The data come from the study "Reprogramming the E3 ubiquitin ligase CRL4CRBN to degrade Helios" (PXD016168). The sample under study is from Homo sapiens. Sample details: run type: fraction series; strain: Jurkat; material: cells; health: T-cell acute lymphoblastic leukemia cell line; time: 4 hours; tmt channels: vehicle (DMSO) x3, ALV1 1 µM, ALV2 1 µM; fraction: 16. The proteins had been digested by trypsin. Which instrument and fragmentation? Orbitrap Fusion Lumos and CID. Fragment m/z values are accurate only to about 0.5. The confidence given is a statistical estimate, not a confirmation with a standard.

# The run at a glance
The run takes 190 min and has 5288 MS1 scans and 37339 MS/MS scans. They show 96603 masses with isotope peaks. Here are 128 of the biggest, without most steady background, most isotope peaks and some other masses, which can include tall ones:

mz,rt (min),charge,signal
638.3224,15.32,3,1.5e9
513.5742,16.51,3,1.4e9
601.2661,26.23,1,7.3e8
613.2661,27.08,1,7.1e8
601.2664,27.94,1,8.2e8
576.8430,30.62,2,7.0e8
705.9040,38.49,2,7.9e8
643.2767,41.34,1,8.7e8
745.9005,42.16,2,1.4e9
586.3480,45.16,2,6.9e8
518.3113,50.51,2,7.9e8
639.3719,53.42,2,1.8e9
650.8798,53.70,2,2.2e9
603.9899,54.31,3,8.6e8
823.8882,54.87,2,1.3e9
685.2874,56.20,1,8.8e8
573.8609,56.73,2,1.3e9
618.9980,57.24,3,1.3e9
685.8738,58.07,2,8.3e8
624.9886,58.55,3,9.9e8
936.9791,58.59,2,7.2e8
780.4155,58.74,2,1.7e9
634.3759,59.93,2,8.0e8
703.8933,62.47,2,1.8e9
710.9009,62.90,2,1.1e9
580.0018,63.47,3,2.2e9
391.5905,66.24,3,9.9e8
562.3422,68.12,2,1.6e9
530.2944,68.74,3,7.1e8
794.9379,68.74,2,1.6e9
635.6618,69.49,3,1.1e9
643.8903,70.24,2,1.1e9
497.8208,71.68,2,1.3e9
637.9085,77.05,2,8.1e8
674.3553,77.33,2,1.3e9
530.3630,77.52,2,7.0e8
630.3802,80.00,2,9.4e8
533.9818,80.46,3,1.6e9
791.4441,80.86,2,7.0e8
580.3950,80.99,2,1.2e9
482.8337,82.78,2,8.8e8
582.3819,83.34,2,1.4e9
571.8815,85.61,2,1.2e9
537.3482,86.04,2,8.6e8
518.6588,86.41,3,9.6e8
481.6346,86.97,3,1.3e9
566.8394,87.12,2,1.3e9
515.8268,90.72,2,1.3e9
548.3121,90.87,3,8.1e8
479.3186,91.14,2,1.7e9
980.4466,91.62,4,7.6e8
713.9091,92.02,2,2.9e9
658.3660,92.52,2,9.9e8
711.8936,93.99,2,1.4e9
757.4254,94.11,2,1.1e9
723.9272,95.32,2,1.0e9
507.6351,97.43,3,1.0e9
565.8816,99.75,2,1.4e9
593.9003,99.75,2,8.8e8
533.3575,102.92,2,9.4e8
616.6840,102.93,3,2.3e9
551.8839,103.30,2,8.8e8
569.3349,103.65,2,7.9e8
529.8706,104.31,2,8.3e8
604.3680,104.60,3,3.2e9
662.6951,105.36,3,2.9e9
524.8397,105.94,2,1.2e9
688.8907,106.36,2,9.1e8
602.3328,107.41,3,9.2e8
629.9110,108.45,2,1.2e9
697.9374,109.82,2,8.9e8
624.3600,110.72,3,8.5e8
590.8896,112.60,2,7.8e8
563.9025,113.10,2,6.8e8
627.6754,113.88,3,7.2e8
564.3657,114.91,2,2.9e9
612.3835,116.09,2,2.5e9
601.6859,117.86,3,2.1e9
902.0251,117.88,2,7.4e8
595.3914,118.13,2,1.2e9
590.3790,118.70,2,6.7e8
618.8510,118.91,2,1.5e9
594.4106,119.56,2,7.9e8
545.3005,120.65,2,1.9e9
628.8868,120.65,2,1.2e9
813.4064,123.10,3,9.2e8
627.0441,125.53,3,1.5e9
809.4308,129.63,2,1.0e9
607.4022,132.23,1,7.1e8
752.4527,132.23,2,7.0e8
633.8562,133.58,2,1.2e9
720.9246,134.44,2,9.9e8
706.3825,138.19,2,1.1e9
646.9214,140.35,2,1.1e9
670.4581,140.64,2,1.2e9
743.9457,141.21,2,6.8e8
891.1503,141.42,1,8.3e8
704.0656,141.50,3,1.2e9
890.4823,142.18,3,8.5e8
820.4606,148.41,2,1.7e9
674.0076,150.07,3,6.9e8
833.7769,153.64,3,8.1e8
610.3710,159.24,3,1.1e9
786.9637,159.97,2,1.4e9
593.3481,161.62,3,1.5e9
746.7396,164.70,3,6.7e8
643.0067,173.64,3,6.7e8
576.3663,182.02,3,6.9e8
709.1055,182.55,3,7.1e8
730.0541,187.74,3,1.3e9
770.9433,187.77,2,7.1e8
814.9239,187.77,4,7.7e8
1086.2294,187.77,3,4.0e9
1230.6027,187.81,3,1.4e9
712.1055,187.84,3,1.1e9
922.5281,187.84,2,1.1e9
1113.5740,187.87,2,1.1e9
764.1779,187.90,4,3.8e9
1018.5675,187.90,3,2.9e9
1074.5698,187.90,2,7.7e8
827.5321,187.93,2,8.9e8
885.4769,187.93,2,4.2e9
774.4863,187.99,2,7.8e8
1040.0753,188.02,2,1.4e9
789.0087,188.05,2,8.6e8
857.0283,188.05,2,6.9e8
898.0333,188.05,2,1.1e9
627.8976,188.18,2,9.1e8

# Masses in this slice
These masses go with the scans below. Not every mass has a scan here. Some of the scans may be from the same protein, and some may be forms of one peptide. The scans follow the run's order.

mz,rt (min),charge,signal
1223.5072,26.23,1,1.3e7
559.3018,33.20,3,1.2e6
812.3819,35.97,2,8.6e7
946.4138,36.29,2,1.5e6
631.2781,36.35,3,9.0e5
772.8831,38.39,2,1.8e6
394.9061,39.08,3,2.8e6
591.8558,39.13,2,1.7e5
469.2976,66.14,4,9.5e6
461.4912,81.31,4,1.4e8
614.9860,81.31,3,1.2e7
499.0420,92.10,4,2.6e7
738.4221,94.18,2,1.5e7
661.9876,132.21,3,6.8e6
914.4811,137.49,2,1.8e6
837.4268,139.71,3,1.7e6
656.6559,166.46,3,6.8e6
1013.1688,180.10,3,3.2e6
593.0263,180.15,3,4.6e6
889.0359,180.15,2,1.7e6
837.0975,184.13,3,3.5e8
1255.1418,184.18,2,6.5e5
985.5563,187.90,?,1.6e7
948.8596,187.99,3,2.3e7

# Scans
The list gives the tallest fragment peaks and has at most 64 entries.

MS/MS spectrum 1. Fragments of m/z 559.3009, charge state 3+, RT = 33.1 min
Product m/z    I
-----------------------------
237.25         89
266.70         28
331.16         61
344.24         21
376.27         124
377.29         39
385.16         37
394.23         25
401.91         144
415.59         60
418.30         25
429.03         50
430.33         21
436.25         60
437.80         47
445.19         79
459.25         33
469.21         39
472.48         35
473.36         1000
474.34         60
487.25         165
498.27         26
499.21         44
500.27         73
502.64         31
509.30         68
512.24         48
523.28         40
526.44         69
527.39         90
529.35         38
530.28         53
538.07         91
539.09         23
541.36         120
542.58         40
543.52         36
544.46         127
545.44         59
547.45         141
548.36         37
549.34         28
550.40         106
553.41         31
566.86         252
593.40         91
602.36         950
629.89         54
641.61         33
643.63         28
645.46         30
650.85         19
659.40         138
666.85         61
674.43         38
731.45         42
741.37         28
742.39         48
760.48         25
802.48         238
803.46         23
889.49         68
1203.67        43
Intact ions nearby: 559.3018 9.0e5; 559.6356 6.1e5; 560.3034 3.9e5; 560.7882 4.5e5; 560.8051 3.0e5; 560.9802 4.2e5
Marked peaks: 376.27 (y1 +K(tmt)) | 473.36 (y2 +P) | 237.25 (y2++) | 544.46 (y3 +A) | 659.40 (y4 +D) | 394.23 (y5++ +Q) | 437.80 (y6++ +S) | 430.33 (b2 +(tmt)-SL) | 674.43 (b4 +DE) | 731.45 (b5 +G) | 802.48 (b6 +A) | 401.91 (b6++) | 889.49 (b7 +S) | 509.30 (b8++ +Q) | 1203.67 (b10 +DA) | 602.36 (b10++) | 526.44 (y3-H2O) | 593.40 (b10-H2O++) | 527.39 (y3-NH3 or b3-H2O) | 377.29 (y1 isotope) | 474.34 (y2 isotope) | 803.46 (b6 isotope)
Putative peptide: (tmt)-SLDEGASQDAPK(tmt)
ID confidence: near certain, 99%

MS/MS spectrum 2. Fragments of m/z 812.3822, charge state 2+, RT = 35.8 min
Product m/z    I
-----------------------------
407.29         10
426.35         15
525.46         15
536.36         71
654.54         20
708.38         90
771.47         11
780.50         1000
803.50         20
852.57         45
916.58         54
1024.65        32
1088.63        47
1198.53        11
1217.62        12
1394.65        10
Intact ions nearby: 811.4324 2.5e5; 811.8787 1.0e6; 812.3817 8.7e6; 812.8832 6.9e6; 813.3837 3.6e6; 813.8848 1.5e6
Marked peaks: 407.29 (y3 +MTR) | 536.36 (y4 +E) | 708.38 (y6 +GD) | 1198.53 (y10) | 426.35 (b2 +(tmt)-PV) | 525.46 (b3 +V) | 654.54 (b4 +E) | 916.58 (b6 +M(ox)D) | 1088.63 (b8 +GD) | 1217.62 (b9 +E) | 803.50 (precursor-H2O++)
Putative peptide: (tmt)-PVVEM(ox)DGDEMTR
ID confidence: near certain, 99%

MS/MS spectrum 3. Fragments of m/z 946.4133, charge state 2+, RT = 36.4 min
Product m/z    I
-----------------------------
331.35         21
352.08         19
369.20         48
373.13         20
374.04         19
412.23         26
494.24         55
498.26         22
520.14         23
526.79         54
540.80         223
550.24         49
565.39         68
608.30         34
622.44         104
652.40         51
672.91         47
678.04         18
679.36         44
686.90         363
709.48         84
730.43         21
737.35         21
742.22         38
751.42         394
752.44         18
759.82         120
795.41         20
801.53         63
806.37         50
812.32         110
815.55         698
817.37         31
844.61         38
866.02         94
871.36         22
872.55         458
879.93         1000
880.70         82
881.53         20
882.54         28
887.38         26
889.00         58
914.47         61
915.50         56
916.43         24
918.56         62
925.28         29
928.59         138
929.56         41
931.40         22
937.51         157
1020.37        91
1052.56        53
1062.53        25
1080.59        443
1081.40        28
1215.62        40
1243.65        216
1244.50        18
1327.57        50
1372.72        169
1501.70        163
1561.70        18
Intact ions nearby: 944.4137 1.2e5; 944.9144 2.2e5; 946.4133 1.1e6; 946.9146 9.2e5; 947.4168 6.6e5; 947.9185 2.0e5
Marked peaks: 520.14 (y4) | 812.32 (y6 +YE) | 1020.37 (y8 +AH) | 1327.57 (y11 +SGY) | 1561.70 (y13 +YA) | 331.35 (b1 +(tmt)-T) | 494.24 (b2 +Y) | 565.39 (b3 +A) | 652.40 (b4 +S) | 709.48 (b5 +G) | 872.55 (b6 +Y) | 1080.59 (b8 +AH) | 540.80 (b8++) | 1243.65 (b9 +Y) | 622.44 (b9++) | 1372.72 (b10 +E) | 686.90 (b10++) | 1501.70 (b11 +E) | 751.42 (b11++) | 815.55 (b12++ +Q) | 879.93 (b13++ +E) | 373.13 (y3-H2O) | 795.41 (y6-NH3) | 931.40 (y7-H2O) | 1062.53 (b8-H2O) | 844.61 (a6) | 1052.56 (a8) | 1215.62 (a9) | 937.51 (precursor-H2O++) | 1081.40 (b8 isotope) | 1244.50 (b9 isotope)
Putative peptide: (tmt)-TYASGYAHYEEQEN(deam)
ID confidence: near certain, 98%

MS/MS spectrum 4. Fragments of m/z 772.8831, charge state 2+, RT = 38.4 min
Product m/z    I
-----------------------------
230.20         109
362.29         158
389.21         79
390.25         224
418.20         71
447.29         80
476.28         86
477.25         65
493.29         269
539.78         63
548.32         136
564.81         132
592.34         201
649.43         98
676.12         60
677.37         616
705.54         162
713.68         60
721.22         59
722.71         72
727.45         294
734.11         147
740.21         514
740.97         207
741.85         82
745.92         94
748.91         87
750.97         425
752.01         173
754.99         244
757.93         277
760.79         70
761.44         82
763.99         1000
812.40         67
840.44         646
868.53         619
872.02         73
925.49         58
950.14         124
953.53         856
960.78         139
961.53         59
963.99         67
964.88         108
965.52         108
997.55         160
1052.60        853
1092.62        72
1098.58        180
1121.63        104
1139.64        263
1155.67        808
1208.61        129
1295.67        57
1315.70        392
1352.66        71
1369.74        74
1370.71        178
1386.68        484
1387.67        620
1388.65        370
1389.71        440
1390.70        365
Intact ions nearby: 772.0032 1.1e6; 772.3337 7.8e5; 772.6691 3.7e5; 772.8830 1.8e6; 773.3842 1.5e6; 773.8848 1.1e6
Marked peaks: 493.29 (y5) | 592.34 (y6 +V) | 705.54 (y7 +L) | 868.53 (y8 +Y) | 997.55 (y9 +E) | 1098.58 (y10 +T) | 1155.67 (y11 +G) | 390.25 (b1 +(tmt)-C(cam)) | 447.29 (b2 +G) | 548.32 (b3 +T) | 677.37 (b4 +E) | 840.44 (b5 +Y) | 953.53 (b6 +L) | 1052.60 (b7 +V) | 1139.64 (b8 +S) | 1370.71 (b11 +SSG) | 389.21 (y4-NH3) | 476.28 (y5-NH3) | 1121.63 (b8-H2O) | 1208.61 (b9-H2O) | 1295.67 (b10-H2O) | 1352.66 (b11-H2O) | 362.29 (a1) | 649.43 (a4) | 812.40 (a5) | 925.49 (a6) | 763.99 (precursor-H2O++)
Putative peptide: (tmt)-C(cam)GTEYLVSSSGR
ID confidence: near certain, 99%

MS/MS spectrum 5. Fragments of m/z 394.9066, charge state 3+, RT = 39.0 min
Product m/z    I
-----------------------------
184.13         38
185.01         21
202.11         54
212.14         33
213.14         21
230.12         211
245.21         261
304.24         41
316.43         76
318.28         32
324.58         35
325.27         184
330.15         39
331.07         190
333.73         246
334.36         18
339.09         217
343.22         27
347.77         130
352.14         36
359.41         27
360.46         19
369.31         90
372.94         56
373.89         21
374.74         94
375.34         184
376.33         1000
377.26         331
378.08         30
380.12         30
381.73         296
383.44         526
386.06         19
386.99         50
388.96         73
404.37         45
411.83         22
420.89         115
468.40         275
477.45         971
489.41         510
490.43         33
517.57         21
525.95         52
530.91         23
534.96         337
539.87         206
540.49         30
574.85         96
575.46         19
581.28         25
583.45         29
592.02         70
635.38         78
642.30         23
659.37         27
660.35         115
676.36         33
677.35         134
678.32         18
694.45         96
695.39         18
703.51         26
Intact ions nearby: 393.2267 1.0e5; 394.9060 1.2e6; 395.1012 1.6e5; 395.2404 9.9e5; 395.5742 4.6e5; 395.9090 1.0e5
Marked peaks: 376.33 (y1 +K(tmt)) | 489.41 (y2 +L) | 245.21 (y2++) | 703.51 (y4 +TL) | 420.89 (y5++ +H) | 477.45 (y6++ +I) | 534.96 (y7++ +D) | 230.12 (b2 +ND) | 343.22 (b3 +I) | 581.28 (b5 +HT) | 694.45 (b6 +L) | 347.77 (b6++) | 404.37 (b7++ +L) | 468.40 (y6-H2O++) | 212.14 (b2-H2O) | 325.27 (b3-H2O) | 202.11 (a2) | 377.26 (y1 isotope) | 490.43 (y2 isotope) | 695.39 (b6 isotope)
Putative peptide: NDIHTLLK(tmt)
ID confidence: near certain, 99%

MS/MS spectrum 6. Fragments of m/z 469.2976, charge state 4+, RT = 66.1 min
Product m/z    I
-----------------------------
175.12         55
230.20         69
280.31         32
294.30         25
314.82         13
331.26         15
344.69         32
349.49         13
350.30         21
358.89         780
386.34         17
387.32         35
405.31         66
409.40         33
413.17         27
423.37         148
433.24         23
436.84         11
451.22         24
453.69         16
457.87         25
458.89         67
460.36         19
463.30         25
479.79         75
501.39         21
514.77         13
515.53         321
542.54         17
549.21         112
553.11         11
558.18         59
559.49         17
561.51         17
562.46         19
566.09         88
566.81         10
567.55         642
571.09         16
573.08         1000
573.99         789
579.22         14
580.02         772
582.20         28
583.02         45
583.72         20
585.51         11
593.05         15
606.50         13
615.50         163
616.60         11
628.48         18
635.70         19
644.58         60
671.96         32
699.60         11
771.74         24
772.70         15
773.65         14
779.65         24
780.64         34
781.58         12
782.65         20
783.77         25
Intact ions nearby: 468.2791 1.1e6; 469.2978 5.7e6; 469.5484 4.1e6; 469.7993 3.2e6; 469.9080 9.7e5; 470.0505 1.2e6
Marked peaks: 423.37 (y5++) | 458.89 (y6++ +A) | 580.02 (y8++ +IE) | 294.30 (b1++ +(tmt)-K(tmt)) | 358.89 (b2++ +E) | 515.53 (b5++ +IEA) | 671.96 (b8++ +AIE)
Putative peptide: (tmt)-K(tmt)EIEAAIERK(tmt)
ID confidence: near certain, 99%

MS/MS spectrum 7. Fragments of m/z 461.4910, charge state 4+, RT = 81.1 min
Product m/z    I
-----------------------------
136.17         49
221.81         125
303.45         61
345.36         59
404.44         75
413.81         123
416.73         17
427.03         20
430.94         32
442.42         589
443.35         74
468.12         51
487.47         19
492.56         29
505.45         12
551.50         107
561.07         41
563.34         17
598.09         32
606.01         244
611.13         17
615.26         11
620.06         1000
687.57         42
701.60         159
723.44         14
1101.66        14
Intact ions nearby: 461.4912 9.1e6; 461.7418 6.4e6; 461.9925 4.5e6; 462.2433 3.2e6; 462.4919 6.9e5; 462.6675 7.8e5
Marked peaks: 345.36 (y3 +GIR) | 442.42 (y4 +P) | 221.81 (y4++) | 303.45 (y5++ +Y) | 492.56 (y8++ +IQH) | 561.07 (y9++ +H) | 723.44 (b3 +(tmt)-WFC(cam)) | 430.94 (b4++ +H) | 1101.66 (b6 +IQ) | 551.50 (b6++) | 620.06 (b7++ +H) | 413.81 (b7+++) | 701.60 (b8++ +Y) | 468.12 (b8+++) | 136.17 (imm. Y) | 443.35 (y4 isotope)
Putative peptide: (tmt)-WFC(cam)HIQHYPGIR
ID confidence: near certain, 99%

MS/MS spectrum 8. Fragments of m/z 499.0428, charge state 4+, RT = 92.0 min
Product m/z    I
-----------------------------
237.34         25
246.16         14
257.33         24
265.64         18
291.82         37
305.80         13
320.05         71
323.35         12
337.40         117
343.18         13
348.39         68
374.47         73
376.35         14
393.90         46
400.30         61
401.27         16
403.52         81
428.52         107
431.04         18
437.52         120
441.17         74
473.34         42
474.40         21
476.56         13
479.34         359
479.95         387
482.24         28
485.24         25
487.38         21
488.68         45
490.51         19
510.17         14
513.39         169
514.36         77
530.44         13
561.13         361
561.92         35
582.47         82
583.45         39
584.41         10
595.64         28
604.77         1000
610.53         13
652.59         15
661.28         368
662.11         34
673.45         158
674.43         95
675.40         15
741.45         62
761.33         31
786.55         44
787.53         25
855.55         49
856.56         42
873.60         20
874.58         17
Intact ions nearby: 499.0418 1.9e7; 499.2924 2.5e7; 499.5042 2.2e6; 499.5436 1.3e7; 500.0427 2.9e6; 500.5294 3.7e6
Marked peaks: 473.34 (y2 +PK(tmt)) | 237.34 (y2++) | 479.34 (y6++) | 561.13 (y7++ +Y) | 604.77 (y8++ +S) | 403.52 (y8+++) | 661.28 (y9++ +I) | 400.30 (b2 +(tmt)-GL) | 513.39 (b3 +I) | 673.45 (b4 +C(cam)) | 337.40 (b4++) | 786.55 (b5 +I) | 873.60 (b6 +S) | 437.52 (b6++) | 855.55 (b6-H2O) | 428.52 (b6-H2O++) | 401.27 (b2 isotope) | 514.36 (b3 isotope) | 787.53 (b5 isotope)
Putative peptide: (tmt)-GLIC(cam)ISYPLHHPK(tmt)
ID confidence: near certain, 99%

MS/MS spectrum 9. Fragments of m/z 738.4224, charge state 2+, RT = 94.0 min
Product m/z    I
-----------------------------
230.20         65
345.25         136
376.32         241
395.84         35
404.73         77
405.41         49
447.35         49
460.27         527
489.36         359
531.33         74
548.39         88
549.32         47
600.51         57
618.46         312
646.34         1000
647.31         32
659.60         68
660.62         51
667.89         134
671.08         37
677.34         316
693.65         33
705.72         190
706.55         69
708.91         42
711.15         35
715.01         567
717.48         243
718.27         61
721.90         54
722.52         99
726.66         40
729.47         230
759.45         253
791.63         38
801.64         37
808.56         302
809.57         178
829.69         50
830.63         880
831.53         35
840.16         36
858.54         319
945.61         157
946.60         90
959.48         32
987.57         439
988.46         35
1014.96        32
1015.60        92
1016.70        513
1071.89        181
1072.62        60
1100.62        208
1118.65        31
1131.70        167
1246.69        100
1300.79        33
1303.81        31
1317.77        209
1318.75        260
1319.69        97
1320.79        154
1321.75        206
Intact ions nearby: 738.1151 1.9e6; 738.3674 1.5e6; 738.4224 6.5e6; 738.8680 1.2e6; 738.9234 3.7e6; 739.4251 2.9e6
Marked peaks: 376.32 (y1 +K(tmt)) | 489.36 (y2 +L) | 618.46 (y3 +E) | 717.48 (y4 +V) | 830.63 (y5 +L) | 945.61 (y6 +D) | 1016.70 (y7 +A) | 1131.70 (y8 +D) | 345.25 (b1 +(tmt)-D) | 460.27 (b2 +D) | 531.33 (b3 +A) | 646.34 (b4 +D) | 759.45 (b5 +L) | 858.54 (b6 +V) | 987.57 (b7 +E) | 1100.62 (b8 +L) | 600.51 (y3-H2O) | 959.48 (a7) | 1072.62 (a8) | 729.47 (precursor-H2O++) | 647.31 (b4 isotope) | 831.53 (y5 isotope) | 946.60 (y6 isotope) | 988.46 (b7 isotope)
Putative peptide: (tmt)-DDADLVELK(tmt)
ID confidence: near certain, 99%

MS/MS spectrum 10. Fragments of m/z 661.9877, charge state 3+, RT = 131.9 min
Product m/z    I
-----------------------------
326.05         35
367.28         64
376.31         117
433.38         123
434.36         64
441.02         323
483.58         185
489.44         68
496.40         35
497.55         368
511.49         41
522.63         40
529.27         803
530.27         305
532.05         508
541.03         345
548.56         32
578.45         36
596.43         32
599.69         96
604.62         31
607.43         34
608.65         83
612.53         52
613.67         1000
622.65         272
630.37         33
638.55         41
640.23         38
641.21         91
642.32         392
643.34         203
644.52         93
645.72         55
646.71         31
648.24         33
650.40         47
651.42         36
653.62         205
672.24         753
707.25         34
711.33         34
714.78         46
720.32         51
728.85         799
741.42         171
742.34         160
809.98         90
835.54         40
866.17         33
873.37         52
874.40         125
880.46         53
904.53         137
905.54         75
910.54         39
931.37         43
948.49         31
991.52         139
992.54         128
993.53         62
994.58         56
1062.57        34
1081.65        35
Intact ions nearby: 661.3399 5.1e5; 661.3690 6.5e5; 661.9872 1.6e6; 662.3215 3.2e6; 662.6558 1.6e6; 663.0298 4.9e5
Marked peaks: 529.27 (y4) | 642.32 (y5 +L) | 741.42 (y6 +V) | 904.53 (y7 +Y) | 991.52 (y8 +S) | 496.40 (y8++) | 367.28 (b1 +(tmt)-H) | 650.40 (b3 +PW) | 880.46 (b5 +DD) | 441.02 (b5++) | 497.55 (b6++ +I) | 541.03 (b7++ +S) | 622.65 (b8++ +Y) | 672.24 (b9++ +V) | 728.85 (b10++ +L) | 1062.57 (b7-H2O) | 532.05 (b7-H2O++) | 530.27 (y4 isotope) | 643.34 (y5 isotope) | 905.54 (y7 isotope)
Putative peptide: (tmt)-HPWDDISYVLPEHM(ox)
ID confidence: near certain, 98%

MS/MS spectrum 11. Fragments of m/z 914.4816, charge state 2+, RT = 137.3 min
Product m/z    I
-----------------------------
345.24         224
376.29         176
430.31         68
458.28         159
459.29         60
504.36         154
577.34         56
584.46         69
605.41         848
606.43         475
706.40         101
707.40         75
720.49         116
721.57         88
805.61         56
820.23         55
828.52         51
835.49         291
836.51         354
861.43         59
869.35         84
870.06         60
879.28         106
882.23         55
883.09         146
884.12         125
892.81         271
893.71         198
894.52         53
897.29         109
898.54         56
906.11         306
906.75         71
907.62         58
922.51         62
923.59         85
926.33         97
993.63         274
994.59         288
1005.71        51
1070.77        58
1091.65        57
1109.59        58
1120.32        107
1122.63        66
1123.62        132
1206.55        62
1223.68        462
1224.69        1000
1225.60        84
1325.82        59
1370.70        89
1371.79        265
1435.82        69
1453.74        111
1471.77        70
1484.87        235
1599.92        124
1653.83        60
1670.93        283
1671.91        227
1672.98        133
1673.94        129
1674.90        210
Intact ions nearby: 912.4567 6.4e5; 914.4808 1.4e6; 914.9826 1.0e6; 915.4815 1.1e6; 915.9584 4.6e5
Marked peaks: 376.29 (y1 +K(tmt)) | 504.36 (y2 +Q) | 720.49 (y4 +DT) | 993.63 (y6 +SW) | 1122.63 (y7 +E) | 1223.68 (y8 +T) | 1370.70 (y9 +F) | 345.24 (b1 +(tmt)-D) | 458.28 (b2 +L) | 706.40 (b4 +FT) | 835.49 (b5 +E) | 922.51 (b6 +S) | 1435.82 (b10-NH3) | 430.31 (a2) | 577.34 (a3) | 605.41 (y3 or b3) | 459.29 (b2 isotope)
Putative peptide: (tmt)-DLFTESWDTQK(tmt)
ID confidence: near certain, 99%

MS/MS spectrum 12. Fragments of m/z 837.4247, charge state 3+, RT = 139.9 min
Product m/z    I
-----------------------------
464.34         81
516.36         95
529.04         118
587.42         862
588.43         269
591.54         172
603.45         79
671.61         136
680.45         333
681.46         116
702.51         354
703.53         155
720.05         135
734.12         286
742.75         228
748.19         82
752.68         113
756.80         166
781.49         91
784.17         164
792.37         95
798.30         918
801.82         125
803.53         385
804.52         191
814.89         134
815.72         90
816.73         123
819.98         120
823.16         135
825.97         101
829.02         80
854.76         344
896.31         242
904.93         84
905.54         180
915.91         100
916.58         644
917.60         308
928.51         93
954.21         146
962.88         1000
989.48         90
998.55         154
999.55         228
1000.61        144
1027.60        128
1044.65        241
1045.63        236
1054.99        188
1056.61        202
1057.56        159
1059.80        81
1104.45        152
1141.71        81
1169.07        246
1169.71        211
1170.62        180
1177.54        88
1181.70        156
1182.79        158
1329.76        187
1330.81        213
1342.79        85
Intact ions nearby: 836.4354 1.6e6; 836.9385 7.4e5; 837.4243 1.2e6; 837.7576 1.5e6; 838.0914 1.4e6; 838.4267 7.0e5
Marked peaks: 516.36 (y4) | 587.42 (y5 +A) | 702.51 (y6 +N(deam)) | 803.53 (y7 +T) | 916.58 (y8 +L) | 1044.65 (y9 +Q) | 1181.70 (y10 +H) | 591.54 (y10++) | 671.61 (y11++ +C(cam)) | 756.80 (y13++ +GL) | 1059.80 (y19++) | 464.34 (b2 +(tmt)-YA) | 680.45 (b4 +TD) | 781.49 (b5 +T) | 928.51 (b6 +F) | 999.55 (b7 +A) | 1056.61 (b8 +G) | 1169.71 (b9 +L) | 1329.76 (b10 +C(cam)) | 734.12 (b11++ +H) | 798.30 (b12++ +Q) | 854.76 (b13++ +L) | 962.88 (b15++ +TN(deam)) | 1104.45 (b18++ +ALV) | 1027.60 (y9-NH3) | 1141.71 (a9) | 588.43 (y5 isotope) | 681.46 (b4 isotope) | 703.53 (y6 isotope) | 804.52 (y7 isotope) | 917.60 (y8 isotope) | 1000.61 (b7 isotope) | 1057.56 (b8 isotope) | 1170.62 (b9 isotope)
Putative peptide: (tmt)-YATDTFAGLC(cam)HQLTN(deam)ALVER
ID confidence: near certain, 99%

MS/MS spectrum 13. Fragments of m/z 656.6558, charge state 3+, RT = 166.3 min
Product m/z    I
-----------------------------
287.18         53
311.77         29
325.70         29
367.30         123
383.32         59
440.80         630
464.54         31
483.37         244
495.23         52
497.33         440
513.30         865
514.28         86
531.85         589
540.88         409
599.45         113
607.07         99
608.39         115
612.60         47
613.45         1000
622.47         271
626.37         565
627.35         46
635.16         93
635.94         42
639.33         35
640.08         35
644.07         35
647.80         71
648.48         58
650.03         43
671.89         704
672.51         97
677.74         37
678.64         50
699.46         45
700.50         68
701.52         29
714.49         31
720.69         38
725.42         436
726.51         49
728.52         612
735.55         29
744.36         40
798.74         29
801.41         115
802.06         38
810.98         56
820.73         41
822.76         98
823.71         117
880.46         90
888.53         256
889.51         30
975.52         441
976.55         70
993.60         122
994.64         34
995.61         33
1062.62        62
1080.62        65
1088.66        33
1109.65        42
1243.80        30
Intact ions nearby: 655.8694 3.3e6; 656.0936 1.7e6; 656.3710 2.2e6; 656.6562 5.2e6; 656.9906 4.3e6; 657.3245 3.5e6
Against scan 10, this peptide measures about 16.00 Da lighter. Recurring here: that scan's b1, b5, b5++, b6++, b7++, b9++ and b10++. Moved by the same mass: scan 10's y4 to 513.30, y5 to 626.37, y6 to 725.42, y7 to 888.53, y8 to 975.52.
Marked peaks: 287.18 (y2 +HM) | 513.30 (y4 +PE) | 626.37 (y5 +L) | 725.42 (y6 +V) | 888.53 (y7 +Y) | 975.52 (y8 +S) | 1088.66 (y9 +I) | 801.41 (y13++) | 367.30 (b1 +(tmt)-H) | 325.70 (b3++ +PW) | 383.32 (b4++ +D) | 880.46 (b5 +D) | 440.80 (b5++) | 993.60 (b6 +I) | 497.33 (b6++) | 1080.62 (b7 +S) | 540.88 (b7++) | 1243.80 (b8 +Y) | 671.89 (b9++ +V) | 728.52 (b10++ +L) | 607.07 (b13+++ +PEH) | 495.23 (y4-H2O) | 608.39 (y5-H2O) | 1062.62 (b7-H2O) | 531.85 (b7-H2O++) | 613.45 (b8-H2O++) | 622.47 (a3 or b8++) | 514.28 (y4 isotope) | 627.35 (y5 isotope) | 726.51 (y6 isotope) | 889.51 (y7 isotope) | 976.55 (y8 isotope) | 994.64 (b6 isotope)
Putative peptide: (tmt)-HPWDDISYVLPEHM
ID confidence: near certain, 99%

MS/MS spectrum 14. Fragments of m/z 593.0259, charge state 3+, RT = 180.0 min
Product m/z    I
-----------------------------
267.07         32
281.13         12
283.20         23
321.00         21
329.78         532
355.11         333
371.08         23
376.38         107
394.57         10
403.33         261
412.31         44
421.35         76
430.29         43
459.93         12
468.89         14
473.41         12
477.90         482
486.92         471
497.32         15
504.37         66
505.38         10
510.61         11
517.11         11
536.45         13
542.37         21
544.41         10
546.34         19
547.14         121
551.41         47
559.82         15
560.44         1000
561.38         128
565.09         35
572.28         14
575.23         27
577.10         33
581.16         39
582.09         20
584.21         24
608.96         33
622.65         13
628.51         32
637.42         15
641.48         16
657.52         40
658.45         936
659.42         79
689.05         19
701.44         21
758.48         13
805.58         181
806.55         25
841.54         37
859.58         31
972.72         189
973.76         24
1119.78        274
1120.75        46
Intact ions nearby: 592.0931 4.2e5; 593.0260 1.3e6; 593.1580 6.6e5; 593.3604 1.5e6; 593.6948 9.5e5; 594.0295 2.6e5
Marked peaks: 376.38 (y1 +K(tmt)) | 504.37 (y2 +Q) | 658.45 (y4 +PG) | 329.78 (y4++) | 805.58 (y5 +F) | 403.33 (y5++) | 657.52 (b5) | 859.58 (b7 +TT) | 430.29 (b7++) | 972.72 (b8 +L) | 486.92 (b8++) | 1119.78 (b9 +F) | 560.44 (b9++) | 701.44 (b12++ +PGQ) | 841.54 (b7-H2O) | 421.35 (b7-H2O++) | 477.90 (b8-H2O++) | 551.41 (b9-H2O++) | 628.51 (b11-H2O++) | 505.38 (y2 isotope) | 659.42 (y4 isotope) | 806.55 (y5 isotope) | 973.76 (b8 isotope)
Putative peptide: (tmt)-GLSGLTTLFPGQK(tmt)
ID confidence: near certain, 99%

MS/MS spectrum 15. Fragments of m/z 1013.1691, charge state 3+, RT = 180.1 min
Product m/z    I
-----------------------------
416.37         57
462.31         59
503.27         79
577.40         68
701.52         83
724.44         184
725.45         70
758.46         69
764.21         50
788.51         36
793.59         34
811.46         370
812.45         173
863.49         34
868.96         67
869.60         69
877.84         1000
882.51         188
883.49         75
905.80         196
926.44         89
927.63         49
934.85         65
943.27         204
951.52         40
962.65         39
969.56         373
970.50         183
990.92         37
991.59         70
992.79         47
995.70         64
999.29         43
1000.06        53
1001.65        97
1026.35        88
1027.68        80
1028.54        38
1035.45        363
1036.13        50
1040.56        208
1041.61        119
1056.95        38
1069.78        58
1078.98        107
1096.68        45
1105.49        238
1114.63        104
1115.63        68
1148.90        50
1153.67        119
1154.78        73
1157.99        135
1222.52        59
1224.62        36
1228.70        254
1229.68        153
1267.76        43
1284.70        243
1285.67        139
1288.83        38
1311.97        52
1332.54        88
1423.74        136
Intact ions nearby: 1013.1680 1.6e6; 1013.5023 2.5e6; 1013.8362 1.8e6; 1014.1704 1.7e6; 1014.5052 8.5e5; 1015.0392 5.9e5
Marked peaks: 462.31 (y4) | 577.40 (y5 +D) | 724.44 (y6 +F) | 811.46 (y7 +S) | 882.51 (y8 +A) | 969.56 (y9 +S) | 1040.56 (y10 +A) | 1153.67 (y11 +L) | 1284.70 (y12 +M) | 905.80 (y17++) | 962.65 (y18++ +N) | 416.37 (b1 +(tmt)-W) | 503.27 (b2 +S) | 701.52 (b4 +PT) | 758.46 (b5 +G) | 926.44 (b7 +PA) | 1027.68 (b8 +T) | 1114.63 (b9 +S) | 1228.70 (b10 +N) | 877.84 (b15++) | 943.27 (b16++ +M) | 1035.45 (b18++ +LA) | 1078.98 (b19++ +S) | 1157.99 (b21++ +AS) | 1288.83 (b23++ +FD) | 1332.54 (b24++ +S) | 951.52 (y9-H2O) | 1267.76 (y12-NH3) | 1096.68 (b9-H2O) | 1026.35 (b18-H2O++) | 725.45 (y6 isotope) | 812.45 (y7 isotope) | 883.49 (y8 isotope) | 927.63 (b7 isotope) | 970.50 (y9 isotope) | 1028.54 (b8 isotope) | 1041.61 (y10 isotope) | 1115.63 (b9 isotope) | 1154.78 (y11 isotope) | 1229.68 (b10 isotope) | 1285.67 (y12 isotope)
Putative peptide: (tmt)-WSPTGPATSNPNSNIMLASASFDSTVR
ID confidence: near certain, 99%

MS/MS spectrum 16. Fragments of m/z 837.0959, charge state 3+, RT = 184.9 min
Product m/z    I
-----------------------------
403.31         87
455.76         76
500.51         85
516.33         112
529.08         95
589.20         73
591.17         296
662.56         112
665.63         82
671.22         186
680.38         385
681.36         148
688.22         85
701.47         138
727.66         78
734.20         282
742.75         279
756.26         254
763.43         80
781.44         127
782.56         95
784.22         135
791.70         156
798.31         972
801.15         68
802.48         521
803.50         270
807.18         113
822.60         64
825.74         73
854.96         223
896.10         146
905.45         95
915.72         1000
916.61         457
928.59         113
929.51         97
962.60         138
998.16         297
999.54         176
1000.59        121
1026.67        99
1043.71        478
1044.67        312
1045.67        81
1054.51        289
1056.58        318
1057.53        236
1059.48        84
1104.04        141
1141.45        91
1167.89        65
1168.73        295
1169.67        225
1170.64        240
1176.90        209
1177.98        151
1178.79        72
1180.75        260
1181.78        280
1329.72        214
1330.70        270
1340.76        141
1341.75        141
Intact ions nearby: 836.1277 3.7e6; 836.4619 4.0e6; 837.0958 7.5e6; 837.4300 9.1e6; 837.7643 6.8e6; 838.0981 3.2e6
Compared with scan 12, this peptide measures about 0.99 Da lighter. The peaks in common include that scan's b7, b8, b10, b11++, b12++, y4, y10++ and y11++.
Marked peaks: 403.31 (y3 +VER) | 516.33 (y4 +L) | 701.47 (y6 +NA) | 802.48 (y7 +T) | 1043.71 (y9 +QL) | 1180.75 (y10 +H) | 591.17 (y10++) | 1340.76 (y11 +C(cam)) | 671.22 (y11++) | 727.66 (y12++ +L) | 756.26 (y13++ +G) | 791.70 (y14++ +A) | 680.38 (b4) | 781.44 (b5 +T) | 928.59 (b6 +F) | 999.54 (b7 +A) | 1056.58 (b8 +G) | 1329.72 (b10 +LC(cam)) | 665.63 (b10++) | 734.20 (b11++ +H) | 798.31 (b12++ +Q) | 1026.67 (y9-NH3) | 763.43 (b5-H2O) | 896.10 (b14-H2O++) | 915.72 (y16++ or y8) | 681.36 (b4 isotope) | 803.50 (y7 isotope) | 1000.59 (b7 isotope) | 1044.67 (y9 isotope) | 1057.53 (b8 isotope) | 1341.75 (y11 isotope)
Putative peptide: (tmt)-YATDTFAGLC(cam)HQLTNALVER
ID confidence: near certain, 99%

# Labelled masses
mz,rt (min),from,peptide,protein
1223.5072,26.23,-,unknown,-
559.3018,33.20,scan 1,(tmt)-SLDEGASQDAPK(tmt),REXO1
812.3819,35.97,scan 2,(tmt)-PVVEM(ox)DGDEMTR,IDH2
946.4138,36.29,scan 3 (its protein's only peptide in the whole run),(tmt)-TYASGYAHYEEQEN(deam),ZNF330 (rests on one peptide)
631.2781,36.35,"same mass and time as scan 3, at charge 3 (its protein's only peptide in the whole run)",(tmt)-TYASGYAHYEEQEN(deam),ZNF330 (rests on one peptide)
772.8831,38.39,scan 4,(tmt)-C(cam)GTEYLVSSSGR,REXO1 (or a close relative)
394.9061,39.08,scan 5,NDIHTLLK(tmt),EEF1E1
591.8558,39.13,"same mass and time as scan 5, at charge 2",NDIHTLLK(tmt),EEF1E1
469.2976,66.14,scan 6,(tmt)-K(tmt)EIEAAIERK(tmt),RELB
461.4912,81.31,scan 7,(tmt)-WFC(cam)HIQHYPGIR,EEF1E1
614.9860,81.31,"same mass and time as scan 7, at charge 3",(tmt)-WFC(cam)HIQHYPGIR,EEF1E1
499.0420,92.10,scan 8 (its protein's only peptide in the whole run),(tmt)-GLIC(cam)ISYPLHHPK(tmt),TEX30 (rests on one peptide)
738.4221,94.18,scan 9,(tmt)-DDADLVELK(tmt),SYNJ2
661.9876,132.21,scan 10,(tmt)-HPWDDISYVLPEHM(ox),ACLY
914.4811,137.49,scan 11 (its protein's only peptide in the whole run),(tmt)-DLFTESWDTQK(tmt),CD226 (rests on one peptide)
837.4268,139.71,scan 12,(tmt)-YATDTFAGLC(cam)HQLTN(deam)ALVER,COPS3
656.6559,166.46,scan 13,(tmt)-HPWDDISYVLPEHM,ACLY
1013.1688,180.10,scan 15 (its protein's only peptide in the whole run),(tmt)-WSPTGPATSNPNSNIMLASASFDSTVR,TBL1X (rests on one peptide)
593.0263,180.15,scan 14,(tmt)-GLSGLTTLFPGQK(tmt),REXO1
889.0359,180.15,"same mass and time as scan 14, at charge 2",(tmt)-GLSGLTTLFPGQK(tmt),REXO1
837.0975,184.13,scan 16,(tmt)-YATDTFAGLC(cam)HQLTNALVER,COPS3
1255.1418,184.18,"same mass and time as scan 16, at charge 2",(tmt)-YATDTFAGLC(cam)HQLTNALVER,COPS3
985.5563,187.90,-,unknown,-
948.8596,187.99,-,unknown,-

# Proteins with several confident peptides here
- Scans 1, 4 and 14: 3 peptides of RNA exonuclease 1 homolog (REXO1, Q8N1G1). These scans cover residues 499-510, 648-660 and 976-987 of its 1221 residues. 1 of the peptides could also come from a close relative.
- Scans 5 and 7: 2 peptides of Eukaryotic translation elongation factor 1 epsilon-1 (EEF1E1, O43324). These scans cover residues 89-96 and 145-156 of its 174 residues.